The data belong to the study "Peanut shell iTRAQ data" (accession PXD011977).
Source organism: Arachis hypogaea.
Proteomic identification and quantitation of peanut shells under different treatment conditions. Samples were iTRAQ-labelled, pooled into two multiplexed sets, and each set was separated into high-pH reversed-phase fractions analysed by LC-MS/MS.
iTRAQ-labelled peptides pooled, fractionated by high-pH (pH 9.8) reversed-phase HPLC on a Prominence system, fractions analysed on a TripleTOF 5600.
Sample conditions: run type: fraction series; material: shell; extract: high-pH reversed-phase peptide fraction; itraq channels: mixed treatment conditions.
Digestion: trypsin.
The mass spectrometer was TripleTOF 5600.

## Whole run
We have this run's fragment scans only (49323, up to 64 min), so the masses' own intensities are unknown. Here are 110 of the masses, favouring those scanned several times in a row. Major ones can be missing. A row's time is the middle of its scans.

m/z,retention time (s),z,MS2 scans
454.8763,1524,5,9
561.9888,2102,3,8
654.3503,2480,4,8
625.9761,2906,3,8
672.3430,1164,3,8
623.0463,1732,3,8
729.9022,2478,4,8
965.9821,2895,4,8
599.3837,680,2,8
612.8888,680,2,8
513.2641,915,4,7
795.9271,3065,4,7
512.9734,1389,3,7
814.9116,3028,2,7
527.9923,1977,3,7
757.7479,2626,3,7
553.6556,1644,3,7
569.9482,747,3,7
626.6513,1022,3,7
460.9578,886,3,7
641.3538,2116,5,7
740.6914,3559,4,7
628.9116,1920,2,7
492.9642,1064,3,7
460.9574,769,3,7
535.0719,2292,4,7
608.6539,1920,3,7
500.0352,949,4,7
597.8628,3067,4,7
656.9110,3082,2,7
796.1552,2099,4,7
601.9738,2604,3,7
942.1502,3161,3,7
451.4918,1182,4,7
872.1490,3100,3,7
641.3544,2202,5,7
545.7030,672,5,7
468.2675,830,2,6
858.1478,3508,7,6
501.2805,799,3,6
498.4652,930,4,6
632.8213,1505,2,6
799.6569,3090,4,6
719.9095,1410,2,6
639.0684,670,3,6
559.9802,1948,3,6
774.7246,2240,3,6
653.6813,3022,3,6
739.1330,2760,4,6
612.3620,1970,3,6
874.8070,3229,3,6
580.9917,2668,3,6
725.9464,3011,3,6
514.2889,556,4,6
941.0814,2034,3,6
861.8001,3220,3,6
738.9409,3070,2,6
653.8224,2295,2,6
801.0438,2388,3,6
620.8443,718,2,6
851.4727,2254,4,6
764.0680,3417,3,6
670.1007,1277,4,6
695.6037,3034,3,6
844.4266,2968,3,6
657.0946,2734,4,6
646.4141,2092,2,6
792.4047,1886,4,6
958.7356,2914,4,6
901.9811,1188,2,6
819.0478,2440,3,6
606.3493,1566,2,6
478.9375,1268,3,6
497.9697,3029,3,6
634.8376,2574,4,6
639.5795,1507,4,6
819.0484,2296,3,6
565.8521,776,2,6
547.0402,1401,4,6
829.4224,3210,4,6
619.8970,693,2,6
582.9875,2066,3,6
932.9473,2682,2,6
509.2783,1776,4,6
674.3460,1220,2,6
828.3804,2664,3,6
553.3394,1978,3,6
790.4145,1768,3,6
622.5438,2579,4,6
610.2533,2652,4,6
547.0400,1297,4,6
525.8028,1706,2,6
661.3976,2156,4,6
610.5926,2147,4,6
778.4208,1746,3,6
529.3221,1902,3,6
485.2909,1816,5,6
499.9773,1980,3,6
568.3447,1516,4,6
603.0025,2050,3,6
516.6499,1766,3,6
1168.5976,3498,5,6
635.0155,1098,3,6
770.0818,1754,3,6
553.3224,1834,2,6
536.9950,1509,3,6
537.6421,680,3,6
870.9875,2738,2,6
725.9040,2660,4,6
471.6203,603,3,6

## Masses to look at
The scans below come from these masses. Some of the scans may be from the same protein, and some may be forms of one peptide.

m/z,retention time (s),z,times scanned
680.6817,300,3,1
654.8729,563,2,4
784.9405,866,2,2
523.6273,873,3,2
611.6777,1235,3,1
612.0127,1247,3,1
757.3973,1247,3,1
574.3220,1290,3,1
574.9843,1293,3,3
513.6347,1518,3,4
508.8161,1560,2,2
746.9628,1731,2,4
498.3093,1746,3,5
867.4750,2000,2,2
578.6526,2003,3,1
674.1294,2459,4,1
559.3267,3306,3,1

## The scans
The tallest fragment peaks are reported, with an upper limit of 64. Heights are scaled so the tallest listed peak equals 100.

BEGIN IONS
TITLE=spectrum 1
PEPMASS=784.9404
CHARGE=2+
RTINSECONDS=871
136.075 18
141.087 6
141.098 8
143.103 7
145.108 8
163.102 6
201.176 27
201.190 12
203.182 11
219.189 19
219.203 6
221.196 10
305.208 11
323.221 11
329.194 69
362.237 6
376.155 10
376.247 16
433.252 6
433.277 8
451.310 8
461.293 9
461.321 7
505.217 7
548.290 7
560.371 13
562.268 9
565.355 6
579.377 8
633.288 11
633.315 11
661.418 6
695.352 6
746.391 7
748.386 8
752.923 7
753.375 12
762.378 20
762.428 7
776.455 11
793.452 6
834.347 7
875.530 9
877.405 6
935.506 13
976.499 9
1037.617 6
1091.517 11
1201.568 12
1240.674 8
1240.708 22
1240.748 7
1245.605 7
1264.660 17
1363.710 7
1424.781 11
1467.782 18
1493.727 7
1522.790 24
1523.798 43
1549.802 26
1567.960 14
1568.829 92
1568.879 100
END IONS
Suggested sequence: (itraq8)-GVVTDVIHDPGR, good
Identified fragments: 329.194 = y3; 362.237 = b1; 560.371 = b3; 661.418 = b4; 776.455 = b5; 875.530 = b6; 1240.674 = b9; 1568.879 = precursor

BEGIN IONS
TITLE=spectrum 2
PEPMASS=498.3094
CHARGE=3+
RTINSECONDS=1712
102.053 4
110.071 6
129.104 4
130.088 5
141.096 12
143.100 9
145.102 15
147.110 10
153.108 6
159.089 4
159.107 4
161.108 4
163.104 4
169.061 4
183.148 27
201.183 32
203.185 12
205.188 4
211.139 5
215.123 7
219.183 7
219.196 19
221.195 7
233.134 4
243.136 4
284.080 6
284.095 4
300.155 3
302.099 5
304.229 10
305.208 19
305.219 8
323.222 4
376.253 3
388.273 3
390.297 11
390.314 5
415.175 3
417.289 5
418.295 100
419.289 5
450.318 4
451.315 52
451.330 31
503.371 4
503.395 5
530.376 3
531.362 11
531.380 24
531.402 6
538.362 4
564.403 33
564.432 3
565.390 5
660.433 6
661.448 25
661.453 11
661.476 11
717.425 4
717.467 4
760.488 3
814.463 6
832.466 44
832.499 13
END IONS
Suggested sequence: (itraq8)-LLEGDPLK(itraq8), firm
Identified fragments: 300.155 = internal LEG; 302.099 = internal EGD; 390.297 = a1; 418.295 = b1; 451.315 = y1; 531.380 = b2; 564.403 = y2; 661.453 = y3; 814.463 = b5-18; 832.466 = b5

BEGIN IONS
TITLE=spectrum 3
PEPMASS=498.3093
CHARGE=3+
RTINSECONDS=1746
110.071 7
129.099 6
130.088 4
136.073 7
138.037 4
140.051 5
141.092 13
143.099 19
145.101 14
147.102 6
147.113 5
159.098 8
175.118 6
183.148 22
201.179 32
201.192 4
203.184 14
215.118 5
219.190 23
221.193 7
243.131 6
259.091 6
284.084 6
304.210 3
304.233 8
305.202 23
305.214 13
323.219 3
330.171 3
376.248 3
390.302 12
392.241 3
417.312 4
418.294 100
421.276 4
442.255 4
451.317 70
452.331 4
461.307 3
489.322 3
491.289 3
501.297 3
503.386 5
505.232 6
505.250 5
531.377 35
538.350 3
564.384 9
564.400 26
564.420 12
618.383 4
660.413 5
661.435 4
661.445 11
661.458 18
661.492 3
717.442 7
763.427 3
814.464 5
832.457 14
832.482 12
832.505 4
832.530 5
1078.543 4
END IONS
Same precursor as scan 2. Recurring here: that scan's b1, b2, b5, y1, y2 and y3.
Suggested sequence: (itraq8)-LLEGDPLK(itraq8), firm
Identified fragments: 243.131 = internal LE; 305.214 = cleaved tag; 390.302 = a1; 418.294 = b1; 451.317 = y1; 503.386 = a2; 531.377 = b2; 564.400 = y2; 660.413 = b3; 661.458 = y3; 717.442 = b4; 814.464 = b5-18; 832.482 = b5

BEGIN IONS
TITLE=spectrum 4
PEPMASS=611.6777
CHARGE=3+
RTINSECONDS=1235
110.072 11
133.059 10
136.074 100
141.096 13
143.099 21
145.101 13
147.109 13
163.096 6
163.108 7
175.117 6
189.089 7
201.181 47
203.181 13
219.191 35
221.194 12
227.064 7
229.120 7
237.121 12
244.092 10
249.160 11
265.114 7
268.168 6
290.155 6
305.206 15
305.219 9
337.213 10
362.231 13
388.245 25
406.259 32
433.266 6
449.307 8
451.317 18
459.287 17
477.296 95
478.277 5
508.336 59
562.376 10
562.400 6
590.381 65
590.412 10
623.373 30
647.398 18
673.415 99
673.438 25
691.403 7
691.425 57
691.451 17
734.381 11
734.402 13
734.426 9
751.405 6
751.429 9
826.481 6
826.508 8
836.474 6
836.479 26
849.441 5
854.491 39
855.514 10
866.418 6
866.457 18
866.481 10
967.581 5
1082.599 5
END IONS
Suggested sequence: (itraq8)-TALTYIDQDGK(itraq8), firm
Identified fragments: 136.074 = immonium Y; 229.120 = internal ID; 244.092 = internal DQ; 406.259 = b1; 449.307 = a2; 451.317 = y1; 459.287 = b2-18; 477.296 = b2; 508.336 = y2; 562.376 = a3; 590.381 = b3; 623.373 = y3; 673.415 = b4-18; 691.425 = b4; 734.402 = y4-17; 751.429 = y4; 836.479 = b5-18; 854.491 = b5; 866.457 = y5; 967.581 = b6; 1082.599 = b7

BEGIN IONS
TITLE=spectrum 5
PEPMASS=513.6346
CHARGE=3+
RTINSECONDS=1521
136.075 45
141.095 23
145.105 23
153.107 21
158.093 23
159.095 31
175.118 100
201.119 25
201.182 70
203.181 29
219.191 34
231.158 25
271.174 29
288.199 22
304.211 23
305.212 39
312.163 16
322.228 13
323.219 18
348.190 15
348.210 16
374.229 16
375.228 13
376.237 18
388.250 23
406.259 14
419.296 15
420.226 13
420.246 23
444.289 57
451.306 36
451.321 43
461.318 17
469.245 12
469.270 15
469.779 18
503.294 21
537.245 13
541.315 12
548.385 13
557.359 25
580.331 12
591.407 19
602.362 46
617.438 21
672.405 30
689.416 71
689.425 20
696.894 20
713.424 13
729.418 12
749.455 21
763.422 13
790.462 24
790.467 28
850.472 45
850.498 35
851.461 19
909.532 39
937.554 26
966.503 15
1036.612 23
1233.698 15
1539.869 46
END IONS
Suggested sequence: (itraq8)-RIDTFVQSIR, firm
Identified fragments: 158.093 = y1-17; 175.118 = y1; 231.158 = b1(2+); 271.174 = y2-17; 288.199 = y2; 305.212 = cleaved tag; 348.190 = internal TFV; 375.228 = y3; 461.318 = b1; 469.270 = b5(2+); 503.294 = y4; 557.359 = b2-17; 602.362 = y5; 672.405 = b3-17; 689.425 = b3; 790.467 = b4; 850.472 = y7; 937.554 = b5; 1036.612 = b6; 1233.698 = b8-18

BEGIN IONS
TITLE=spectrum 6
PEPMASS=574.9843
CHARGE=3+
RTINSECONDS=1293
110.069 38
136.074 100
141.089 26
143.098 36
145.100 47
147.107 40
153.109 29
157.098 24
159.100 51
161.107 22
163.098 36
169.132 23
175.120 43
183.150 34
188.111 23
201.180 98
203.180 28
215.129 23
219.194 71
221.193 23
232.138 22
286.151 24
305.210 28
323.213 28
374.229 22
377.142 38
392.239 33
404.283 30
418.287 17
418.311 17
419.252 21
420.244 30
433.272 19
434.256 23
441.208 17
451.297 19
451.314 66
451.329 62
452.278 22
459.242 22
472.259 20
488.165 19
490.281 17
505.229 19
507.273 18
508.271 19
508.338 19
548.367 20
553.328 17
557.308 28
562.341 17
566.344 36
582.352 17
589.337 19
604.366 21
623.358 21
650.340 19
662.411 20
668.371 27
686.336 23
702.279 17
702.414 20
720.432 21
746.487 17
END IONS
Suggested sequence: (itraq8)-SLAVAYQEVPEGR, good
Identified fragments: 136.074 = immonium Y; 175.120 = y1; 232.138 = y2; 305.210 = cleaved tag; 392.239 = b1; 441.208 = y4-17; 548.367 = a3; 557.308 = y5; 686.336 = y6

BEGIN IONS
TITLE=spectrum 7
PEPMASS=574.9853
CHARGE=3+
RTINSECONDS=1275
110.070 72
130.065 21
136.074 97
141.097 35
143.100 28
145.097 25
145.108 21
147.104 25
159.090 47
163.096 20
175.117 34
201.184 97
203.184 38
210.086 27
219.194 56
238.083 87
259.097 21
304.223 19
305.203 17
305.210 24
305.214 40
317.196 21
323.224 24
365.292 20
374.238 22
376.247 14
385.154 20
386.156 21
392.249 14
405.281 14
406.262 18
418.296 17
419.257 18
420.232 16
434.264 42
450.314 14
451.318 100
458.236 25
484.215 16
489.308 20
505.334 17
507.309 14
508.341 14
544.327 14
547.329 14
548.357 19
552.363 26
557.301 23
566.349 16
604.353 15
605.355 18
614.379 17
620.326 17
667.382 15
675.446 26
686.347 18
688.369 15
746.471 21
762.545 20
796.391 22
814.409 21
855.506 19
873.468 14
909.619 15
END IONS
The same precursor as scan 6 and at about the same time. Recurring here: that scan's b1, y1, y5 and y6.
Suggested sequence: (itraq8)-SLAVAYQEVPEGR, firm
Identified fragments: 136.074 = immonium Y; 175.117 = y1; 305.214 = cleaved tag; 392.249 = b1; 458.236 = y4; 505.334 = b2; 557.301 = y5; 675.446 = b4; 686.347 = y6; 746.471 = b5; 796.391 = y7-18; 814.409 = y7

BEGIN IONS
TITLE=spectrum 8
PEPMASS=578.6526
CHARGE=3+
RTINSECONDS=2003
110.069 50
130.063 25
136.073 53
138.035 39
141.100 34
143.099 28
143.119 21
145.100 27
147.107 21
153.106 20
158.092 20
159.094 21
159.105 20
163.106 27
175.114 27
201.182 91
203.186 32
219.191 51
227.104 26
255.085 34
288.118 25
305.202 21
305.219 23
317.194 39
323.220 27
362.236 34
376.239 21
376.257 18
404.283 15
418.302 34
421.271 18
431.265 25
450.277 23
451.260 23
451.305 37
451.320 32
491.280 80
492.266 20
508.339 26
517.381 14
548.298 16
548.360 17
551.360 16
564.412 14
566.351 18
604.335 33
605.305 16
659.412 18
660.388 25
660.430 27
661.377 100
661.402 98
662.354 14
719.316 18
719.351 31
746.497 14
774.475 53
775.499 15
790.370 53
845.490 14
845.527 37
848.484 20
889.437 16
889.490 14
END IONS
Suggested sequence: (itraq8)-ADIGIAVADATDAAR, firm
Identified fragments: 158.092 = y1-17; 288.118 = internal DAT; 317.194 = y3; 376.257 = b1; 491.280 = b2; 661.377 = b4; 774.475 = b5; 790.370 = y8; 845.490 = b6; 889.437 = y9

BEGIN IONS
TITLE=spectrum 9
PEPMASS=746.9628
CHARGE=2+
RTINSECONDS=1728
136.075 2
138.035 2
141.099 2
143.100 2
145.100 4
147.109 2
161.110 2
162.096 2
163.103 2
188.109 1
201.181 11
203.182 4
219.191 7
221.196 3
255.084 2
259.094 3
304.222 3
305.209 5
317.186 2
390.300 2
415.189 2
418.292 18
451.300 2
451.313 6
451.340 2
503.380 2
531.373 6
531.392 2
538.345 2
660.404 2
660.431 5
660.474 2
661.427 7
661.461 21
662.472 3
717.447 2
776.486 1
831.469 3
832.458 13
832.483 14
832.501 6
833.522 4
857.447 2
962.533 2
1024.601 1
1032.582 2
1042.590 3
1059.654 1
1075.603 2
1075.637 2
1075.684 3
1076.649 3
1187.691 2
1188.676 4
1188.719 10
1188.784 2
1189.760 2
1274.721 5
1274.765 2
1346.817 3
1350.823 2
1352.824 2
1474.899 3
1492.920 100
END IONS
Same neutral mass as scan 2, in a different charge state and at about the same time. Shared peaks include scan 2's b1, b2, b5, y1 and y3.
Suggested sequence: (itraq8)-LLEGDPLK(itraq8), firm
Identified fragments: 390.300 = a1; 418.292 = b1; 451.313 = y1; 503.380 = a2; 531.373 = b2; 660.431 = b3; 661.461 = y3; 717.447 = b4; 776.486 = y4; 832.483 = b5; 962.533 = y6; 1024.601 = b7-18; 1042.590 = b7; 1075.637 = y7; 1492.920 = precursor

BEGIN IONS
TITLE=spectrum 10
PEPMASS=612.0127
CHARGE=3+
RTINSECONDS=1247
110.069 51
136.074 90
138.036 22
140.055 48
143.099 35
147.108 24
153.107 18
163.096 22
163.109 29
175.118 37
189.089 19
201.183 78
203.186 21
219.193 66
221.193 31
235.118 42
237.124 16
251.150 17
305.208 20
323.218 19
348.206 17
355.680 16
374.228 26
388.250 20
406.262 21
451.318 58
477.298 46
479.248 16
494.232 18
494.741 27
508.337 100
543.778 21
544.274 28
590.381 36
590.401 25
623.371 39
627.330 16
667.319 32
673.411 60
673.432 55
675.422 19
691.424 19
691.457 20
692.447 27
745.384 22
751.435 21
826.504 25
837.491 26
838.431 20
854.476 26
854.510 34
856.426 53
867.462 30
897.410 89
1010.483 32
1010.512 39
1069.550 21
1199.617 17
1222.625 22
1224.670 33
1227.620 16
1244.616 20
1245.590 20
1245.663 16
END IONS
Suggested sequence: (itraq8)-TALTYIDQDGK(itraq8) selected as M+1, firm
Identified fragments: 136.074 = immonium Y; 406.262 = b1; 451.318 = y1; 477.298 = b2; 508.337 = y2; 590.381 = b3; 623.371 = y3; 673.411 = b4-18; 691.424 = b4; 751.435 = y4; 854.476 = b5

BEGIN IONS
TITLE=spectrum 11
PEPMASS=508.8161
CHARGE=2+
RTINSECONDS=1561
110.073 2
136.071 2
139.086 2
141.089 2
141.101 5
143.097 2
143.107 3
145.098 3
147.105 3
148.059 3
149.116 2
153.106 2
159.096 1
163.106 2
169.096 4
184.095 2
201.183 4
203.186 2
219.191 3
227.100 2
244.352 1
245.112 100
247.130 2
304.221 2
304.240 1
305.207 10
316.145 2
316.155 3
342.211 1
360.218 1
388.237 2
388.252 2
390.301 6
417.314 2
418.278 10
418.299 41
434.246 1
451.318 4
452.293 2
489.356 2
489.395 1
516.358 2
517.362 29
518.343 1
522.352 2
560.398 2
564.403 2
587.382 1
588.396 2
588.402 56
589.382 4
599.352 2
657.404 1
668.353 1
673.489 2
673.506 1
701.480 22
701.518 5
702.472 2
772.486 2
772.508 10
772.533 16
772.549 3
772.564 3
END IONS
Suggested sequence: (itraq8)-IVAIAPE, firm
Identified fragments: 141.101 = internal AP-28; 148.059 = y1; 169.096 = internal AP; 227.100 = y2-18; 245.112 = y2; 316.155 = y3; 390.301 = a1; 418.299 = b1; 517.362 = b2; 560.398 = a3; 588.402 = b3; 673.489 = a4; 701.480 = b4; 772.533 = b5

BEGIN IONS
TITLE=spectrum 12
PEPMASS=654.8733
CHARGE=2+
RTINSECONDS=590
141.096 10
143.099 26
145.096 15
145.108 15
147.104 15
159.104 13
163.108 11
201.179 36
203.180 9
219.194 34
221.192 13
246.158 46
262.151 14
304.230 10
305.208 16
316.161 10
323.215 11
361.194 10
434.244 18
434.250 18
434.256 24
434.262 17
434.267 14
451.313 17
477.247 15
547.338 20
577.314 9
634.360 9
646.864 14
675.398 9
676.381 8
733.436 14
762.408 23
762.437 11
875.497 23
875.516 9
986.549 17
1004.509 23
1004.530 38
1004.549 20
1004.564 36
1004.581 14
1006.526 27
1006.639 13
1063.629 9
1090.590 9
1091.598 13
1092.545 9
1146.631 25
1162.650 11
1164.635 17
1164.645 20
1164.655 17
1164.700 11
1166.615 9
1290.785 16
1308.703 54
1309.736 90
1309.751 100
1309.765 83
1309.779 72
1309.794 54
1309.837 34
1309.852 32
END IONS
Suggested sequence: (itraq8)-EISVVSGTGR, good
Identified fragments: 316.161 = y3-17; 434.256 = b1; 477.247 = y5; 547.338 = b2; 634.360 = b3; 733.436 = b4; 762.408 = y8; 875.497 = y9

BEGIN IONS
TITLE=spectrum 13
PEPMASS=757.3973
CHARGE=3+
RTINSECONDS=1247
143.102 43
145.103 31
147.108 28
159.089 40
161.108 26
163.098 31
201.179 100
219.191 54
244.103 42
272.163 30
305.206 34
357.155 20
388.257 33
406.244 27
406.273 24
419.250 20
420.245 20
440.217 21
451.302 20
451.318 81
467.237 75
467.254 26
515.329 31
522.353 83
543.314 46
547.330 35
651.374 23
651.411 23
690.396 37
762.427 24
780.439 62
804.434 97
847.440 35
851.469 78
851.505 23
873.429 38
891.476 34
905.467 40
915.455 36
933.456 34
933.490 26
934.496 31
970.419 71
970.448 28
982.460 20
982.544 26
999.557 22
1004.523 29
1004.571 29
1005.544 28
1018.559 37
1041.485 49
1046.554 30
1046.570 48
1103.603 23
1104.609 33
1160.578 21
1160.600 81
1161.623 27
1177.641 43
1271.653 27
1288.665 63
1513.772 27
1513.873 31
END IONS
Suggested sequence: (itraq8)-THFNELNQMAEEAK(itraq8), firm
Identified fragments: 272.163 = b2(2+); 451.318 = y1; 467.237 = b5(2+); 515.329 = a2; 522.353 = y2; 543.314 = b2; 690.396 = b3; 762.427 = y4-18; 780.439 = y4; 804.434 = b4; 851.469 = y5; 915.455 = b5-18; 933.456 = b5; 1018.559 = a6; 1046.554 = b6; 1160.600 = b7; 1271.653 = b8-17; 1288.665 = b8

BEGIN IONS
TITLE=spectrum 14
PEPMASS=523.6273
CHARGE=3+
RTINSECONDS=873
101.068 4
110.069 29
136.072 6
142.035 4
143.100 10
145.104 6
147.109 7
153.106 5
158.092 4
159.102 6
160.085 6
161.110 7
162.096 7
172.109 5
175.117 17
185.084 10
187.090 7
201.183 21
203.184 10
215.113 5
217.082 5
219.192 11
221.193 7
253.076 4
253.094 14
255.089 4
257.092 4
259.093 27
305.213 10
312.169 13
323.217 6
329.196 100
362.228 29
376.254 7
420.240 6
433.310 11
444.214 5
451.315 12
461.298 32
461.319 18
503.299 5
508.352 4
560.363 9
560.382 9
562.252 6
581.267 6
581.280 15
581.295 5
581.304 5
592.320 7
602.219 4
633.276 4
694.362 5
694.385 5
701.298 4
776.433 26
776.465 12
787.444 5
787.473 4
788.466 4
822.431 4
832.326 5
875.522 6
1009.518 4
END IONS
The same neutral mass as scan 1, in a different charge state and at about the same time. Shared peaks include that scan's b1, b3, b6 and y3.
Suggested sequence: (itraq8)-GVVTDVIHDPGR, firm
Identified fragments: 110.069 = immonium H; 158.092 = y1-17; 175.117 = y1; 215.113 = y2-17; 217.082 = internal TD; 312.169 = y3-17; 329.196 = y3; 362.228 = b1; 433.310 = a2; 444.214 = y4; 461.298 = b2; 560.363 = b3; 581.280 = y5; 694.362 = y6; 776.433 = b5; 875.522 = b6; 1009.518 = y9

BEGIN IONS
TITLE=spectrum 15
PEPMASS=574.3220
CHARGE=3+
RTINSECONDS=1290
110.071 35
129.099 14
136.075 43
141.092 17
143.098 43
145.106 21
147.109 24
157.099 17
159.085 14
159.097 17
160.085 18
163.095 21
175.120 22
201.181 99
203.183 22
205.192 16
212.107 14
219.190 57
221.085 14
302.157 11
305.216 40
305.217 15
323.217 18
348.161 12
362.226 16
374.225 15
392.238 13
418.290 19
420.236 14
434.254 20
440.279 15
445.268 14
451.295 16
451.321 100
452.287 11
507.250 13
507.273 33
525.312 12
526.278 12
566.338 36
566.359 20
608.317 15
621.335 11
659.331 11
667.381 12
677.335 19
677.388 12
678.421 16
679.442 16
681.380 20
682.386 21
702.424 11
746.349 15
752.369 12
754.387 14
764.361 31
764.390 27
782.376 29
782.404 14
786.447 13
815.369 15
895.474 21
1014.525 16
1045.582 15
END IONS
Suggested sequence: (itraq8)-SDTSSLFIDK(itraq8), firm
Identified fragments: 392.238 = b1; 451.321 = y1; 507.273 = b2; 566.338 = y2; 608.317 = b3; 677.335 = b4-18; 679.442 = y3; 754.387 = a5; 764.361 = b5-18; 782.376 = b5; 895.474 = b6

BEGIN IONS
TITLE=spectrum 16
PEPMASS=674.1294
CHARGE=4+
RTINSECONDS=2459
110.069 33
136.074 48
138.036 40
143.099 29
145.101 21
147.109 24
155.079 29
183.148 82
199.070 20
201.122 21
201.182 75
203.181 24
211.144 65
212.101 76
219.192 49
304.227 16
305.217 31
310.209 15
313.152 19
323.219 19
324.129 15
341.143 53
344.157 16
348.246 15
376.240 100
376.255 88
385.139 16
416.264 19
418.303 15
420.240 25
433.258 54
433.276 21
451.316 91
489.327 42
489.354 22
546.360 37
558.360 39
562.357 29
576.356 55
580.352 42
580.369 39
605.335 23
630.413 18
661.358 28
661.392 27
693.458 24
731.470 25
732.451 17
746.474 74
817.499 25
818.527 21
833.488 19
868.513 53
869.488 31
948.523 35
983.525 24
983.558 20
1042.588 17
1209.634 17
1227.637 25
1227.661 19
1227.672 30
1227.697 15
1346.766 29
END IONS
Suggested sequence: (itraq8)-AISIGAPNEPIVPFN(deam)HTTILAGR, fair
Identified fragments: 110.069 = immonium H; 310.209 = internal PIV; 341.143 = internal PNE; 376.255 = b1; 416.264 = y4; 489.327 = b2; 558.360 = b3-18; 576.356 = b3; 746.474 = b5; 817.499 = b6; 868.513 = y8; 983.525 = y9; 1209.634 = y11-18; 1227.637 = y11

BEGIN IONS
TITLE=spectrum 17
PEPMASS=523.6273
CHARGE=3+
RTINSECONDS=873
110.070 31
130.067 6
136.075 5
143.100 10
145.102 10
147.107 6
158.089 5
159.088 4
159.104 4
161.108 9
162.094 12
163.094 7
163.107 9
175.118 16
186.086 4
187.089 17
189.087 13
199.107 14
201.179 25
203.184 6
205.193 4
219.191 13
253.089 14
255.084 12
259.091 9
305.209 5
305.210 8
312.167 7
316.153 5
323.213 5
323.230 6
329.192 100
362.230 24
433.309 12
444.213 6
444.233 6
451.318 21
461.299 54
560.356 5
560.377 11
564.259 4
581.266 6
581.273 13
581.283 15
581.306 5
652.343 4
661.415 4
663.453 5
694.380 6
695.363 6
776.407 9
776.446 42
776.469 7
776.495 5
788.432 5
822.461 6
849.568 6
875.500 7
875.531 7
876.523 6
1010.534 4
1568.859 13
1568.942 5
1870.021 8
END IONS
The same precursor as scan 14 and at about the same time. Recurring here: scan 14's b1, b2, b3, b5, y1, y3, y4 and y5.
Suggested sequence: (itraq8)-GVVTDVIHDPGR, firm
Identified fragments: 110.070 = immonium H; 158.089 = y1-17; 175.118 = y1; 253.089 = internal HD; 305.210 = cleaved tag; 312.167 = y3-17; 329.192 = y3; 362.230 = b1; 433.309 = a2; 444.213 = y4; 461.299 = b2; 560.377 = b3; 564.259 = y5-17; 581.283 = y5; 661.415 = b4; 776.407 = y7-17; 776.446 = b5; 875.500 = b6; 1568.859 = precursor

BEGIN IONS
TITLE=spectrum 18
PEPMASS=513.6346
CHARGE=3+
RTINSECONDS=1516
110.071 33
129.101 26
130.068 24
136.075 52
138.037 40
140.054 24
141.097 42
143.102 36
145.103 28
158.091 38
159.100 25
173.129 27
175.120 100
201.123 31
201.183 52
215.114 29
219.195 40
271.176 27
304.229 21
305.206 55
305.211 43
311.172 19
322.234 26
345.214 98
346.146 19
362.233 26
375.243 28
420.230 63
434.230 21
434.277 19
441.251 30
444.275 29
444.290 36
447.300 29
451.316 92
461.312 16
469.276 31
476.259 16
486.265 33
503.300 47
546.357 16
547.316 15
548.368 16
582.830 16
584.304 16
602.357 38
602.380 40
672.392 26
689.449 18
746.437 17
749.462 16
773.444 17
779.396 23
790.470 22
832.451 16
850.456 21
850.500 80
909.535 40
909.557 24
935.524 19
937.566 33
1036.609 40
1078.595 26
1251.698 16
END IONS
Same precursor as scan 5 and at about the same time. Shared peaks include that scan's b1, b4, b5(2+), b6, y1, y4 and y5.
Suggested sequence: (itraq8)-RIDTFVQSIR, firm
Identified fragments: 158.091 = y1-17; 175.120 = y1; 271.176 = y2-17; 305.211 = cleaved tag; 345.214 = b3(2+); 461.312 = b1; 469.276 = b5(2+); 486.265 = y4-17; 503.300 = y4; 582.830 = b7(2+); 602.357 = y5; 672.392 = b3-17; 773.444 = b4-17; 790.470 = b4; 1036.609 = b6; 1078.595 = y9; 1251.698 = b8

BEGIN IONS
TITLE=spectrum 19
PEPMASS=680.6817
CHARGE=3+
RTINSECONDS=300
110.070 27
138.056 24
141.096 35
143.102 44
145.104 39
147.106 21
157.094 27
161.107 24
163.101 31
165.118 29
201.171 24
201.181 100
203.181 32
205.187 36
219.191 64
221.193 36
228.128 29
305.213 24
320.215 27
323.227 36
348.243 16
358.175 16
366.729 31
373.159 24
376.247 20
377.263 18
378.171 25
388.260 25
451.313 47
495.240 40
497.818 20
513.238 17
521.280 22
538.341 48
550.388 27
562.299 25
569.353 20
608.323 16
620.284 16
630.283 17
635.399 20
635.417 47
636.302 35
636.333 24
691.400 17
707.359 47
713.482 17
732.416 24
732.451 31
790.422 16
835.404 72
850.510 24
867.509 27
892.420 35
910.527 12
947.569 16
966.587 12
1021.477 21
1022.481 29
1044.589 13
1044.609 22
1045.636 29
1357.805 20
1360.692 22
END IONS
Suggested sequence: (itraq8)-TDDAQGEEASPPSK(itraq8), firm
Identified fragments: 305.213 = cleaved tag; 366.729 = y4(2+); 451.313 = y1; 521.280 = b2; 538.341 = y2; 608.323 = a3; 635.399 = y3; 636.302 = b3; 707.359 = b4; 732.451 = y4; 835.404 = b5; 892.420 = b6; 1021.477 = b7

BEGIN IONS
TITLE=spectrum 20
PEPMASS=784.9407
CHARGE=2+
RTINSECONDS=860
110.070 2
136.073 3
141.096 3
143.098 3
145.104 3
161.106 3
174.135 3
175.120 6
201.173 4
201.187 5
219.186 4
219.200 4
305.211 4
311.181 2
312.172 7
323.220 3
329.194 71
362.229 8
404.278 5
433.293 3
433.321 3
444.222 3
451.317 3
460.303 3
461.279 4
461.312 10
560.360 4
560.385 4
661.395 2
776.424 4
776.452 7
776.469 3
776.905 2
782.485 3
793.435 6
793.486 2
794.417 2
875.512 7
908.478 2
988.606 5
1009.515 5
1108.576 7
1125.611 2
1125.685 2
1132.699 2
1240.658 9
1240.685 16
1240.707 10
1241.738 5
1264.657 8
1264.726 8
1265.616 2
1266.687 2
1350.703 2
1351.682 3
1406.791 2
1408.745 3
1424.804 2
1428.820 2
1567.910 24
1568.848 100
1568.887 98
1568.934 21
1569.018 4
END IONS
The same precursor as scan 1 and at about the same time. Shared peaks include that scan's b1, b5, b6, b9 and y3.
Suggested sequence: (itraq8)-GVVTDVIHDPGR, firm
Identified fragments: 110.070 = immonium H; 175.120 = y1; 312.172 = y3-17; 329.194 = y3; 362.229 = b1; 444.222 = y4; 461.312 = b2; 776.424 = precursor-17(2+); 776.452 = b5; 793.435 = y7; 875.512 = b6; 988.606 = b7; 1009.515 = y9; 1108.576 = y10; 1240.685 = b9; 1568.887 = precursor

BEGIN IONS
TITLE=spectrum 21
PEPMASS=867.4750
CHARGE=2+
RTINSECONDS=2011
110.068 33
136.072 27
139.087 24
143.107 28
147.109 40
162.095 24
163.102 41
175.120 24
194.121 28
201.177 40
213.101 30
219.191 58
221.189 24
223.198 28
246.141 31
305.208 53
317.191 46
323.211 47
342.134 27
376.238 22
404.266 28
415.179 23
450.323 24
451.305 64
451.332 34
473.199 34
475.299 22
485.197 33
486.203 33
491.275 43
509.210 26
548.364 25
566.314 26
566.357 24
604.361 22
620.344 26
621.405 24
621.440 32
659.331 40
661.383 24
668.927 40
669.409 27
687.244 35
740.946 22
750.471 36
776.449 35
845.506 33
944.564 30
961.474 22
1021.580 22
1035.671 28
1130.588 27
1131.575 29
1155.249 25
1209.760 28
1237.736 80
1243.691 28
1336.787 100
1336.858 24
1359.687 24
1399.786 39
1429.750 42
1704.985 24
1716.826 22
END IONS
The same neutral mass as scan 8, in a different charge state and at about the same time. Recurring here: scan 8's b2, b4, b6 and y3.
Suggested sequence: (itraq8)-ADIGIAVADATDAAR, good
Identified fragments: 175.120 = y1; 317.191 = y3; 491.275 = b2; 604.361 = b3; 661.383 = b4; 845.506 = b6; 944.564 = b7; 1130.588 = y12

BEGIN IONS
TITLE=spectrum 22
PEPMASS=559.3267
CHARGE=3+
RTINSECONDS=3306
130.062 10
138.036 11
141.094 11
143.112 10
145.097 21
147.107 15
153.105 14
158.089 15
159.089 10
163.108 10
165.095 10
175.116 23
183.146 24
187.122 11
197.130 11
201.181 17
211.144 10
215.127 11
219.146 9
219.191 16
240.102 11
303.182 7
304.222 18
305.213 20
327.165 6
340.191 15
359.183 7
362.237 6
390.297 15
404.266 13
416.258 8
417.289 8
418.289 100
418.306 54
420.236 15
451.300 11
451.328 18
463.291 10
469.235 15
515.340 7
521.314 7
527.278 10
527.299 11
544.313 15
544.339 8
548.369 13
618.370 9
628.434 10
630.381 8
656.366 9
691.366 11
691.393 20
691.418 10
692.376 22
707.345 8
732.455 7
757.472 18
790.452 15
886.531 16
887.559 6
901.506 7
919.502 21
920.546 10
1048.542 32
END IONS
Suggested sequence: (itraq8)-IPLEEVFQQLR, firm
Identified fragments: 158.089 = y1-17; 175.116 = y1; 305.213 = cleaved tag; 390.297 = a1; 416.258 = y3; 418.289 = b1; 515.340 = b2; 527.299 = y4-17; 544.313 = y4; 628.434 = b3; 691.393 = y5; 757.472 = b4; 790.452 = y6; 886.531 = b5; 901.506 = y7-18; 919.502 = y7; 1048.542 = y8

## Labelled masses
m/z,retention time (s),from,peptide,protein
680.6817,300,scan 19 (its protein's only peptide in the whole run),(itraq8)-TDDAQGEEASPPSK(itraq8),Uncharacterized protein (A0A445BLD8) (rests on one peptide)
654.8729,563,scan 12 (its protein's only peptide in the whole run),(itraq8)-EISVVSGTGR,Dirigent protein (A0A445E147) (rests on one peptide)
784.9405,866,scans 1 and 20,(itraq8)-GVVTDVIHDPGR,Uncharacterized protein (A0A445ALA3)
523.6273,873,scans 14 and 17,(itraq8)-GVVTDVIHDPGR,Uncharacterized protein (A0A445ALA3)
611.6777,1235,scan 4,(itraq8)-TALTYIDQDGK(itraq8),Plasma membrane ATPase (A0A445B027)
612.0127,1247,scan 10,(itraq8)-TALTYIDQDGK(itraq8) selected as M+1,Plasma membrane ATPase (A0A445B027)
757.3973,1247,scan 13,(itraq8)-THFNELNQMAEEAK(itraq8),Plasma membrane ATPase (A0A445B027)
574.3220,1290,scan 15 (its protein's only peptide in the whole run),(itraq8)-SDTSSLFIDK(itraq8),Protein odr-4 homolog (A0A445CGQ3) (rests on one peptide)
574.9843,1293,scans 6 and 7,(itraq8)-SLAVAYQEVPEGR,a variant or close relative of Plasma membrane ATPase (A0A445B027)
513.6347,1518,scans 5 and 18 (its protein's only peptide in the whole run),(itraq8)-RIDTFVQSIR,Thioredoxin domain-containing protein (A0A445BAY6) (rests on one peptide)
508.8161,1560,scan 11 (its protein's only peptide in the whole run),(itraq8)-IVAIAPE,Enoyl reductase (ER) domain-containing protein (A0A444XEA4) (rests on one peptide)
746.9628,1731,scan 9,(itraq8)-LLEGDPLK(itraq8),Plasma membrane ATPase (A0A445B027)
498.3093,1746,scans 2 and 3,(itraq8)-LLEGDPLK(itraq8),Plasma membrane ATPase (A0A445B027)
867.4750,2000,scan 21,(itraq8)-ADIGIAVADATDAAR,Plasma membrane ATPase (A0A445B027)
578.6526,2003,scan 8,(itraq8)-ADIGIAVADATDAAR,Plasma membrane ATPase (A0A445B027)
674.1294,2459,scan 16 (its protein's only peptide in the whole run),(itraq8)-AISIGAPNEPIVPFN(deam)HTTILAGR (uncertain),"Enoyl reductase (ER) domain-containing protein (A0A445A8Q3), if the peptide is right (rests on one peptide)"
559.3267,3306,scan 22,(itraq8)-IPLEEVFQQLR,a variant or close relative of Plasma membrane ATPase (A0A445B027)

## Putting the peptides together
- Scans 2, 3, 4, 6, 7, 8, 9, 10, 13, 21 and 22: 6 peptides of Plasma membrane ATPase (Ahy_B01g057026, A0A445B027) or of its close relatives.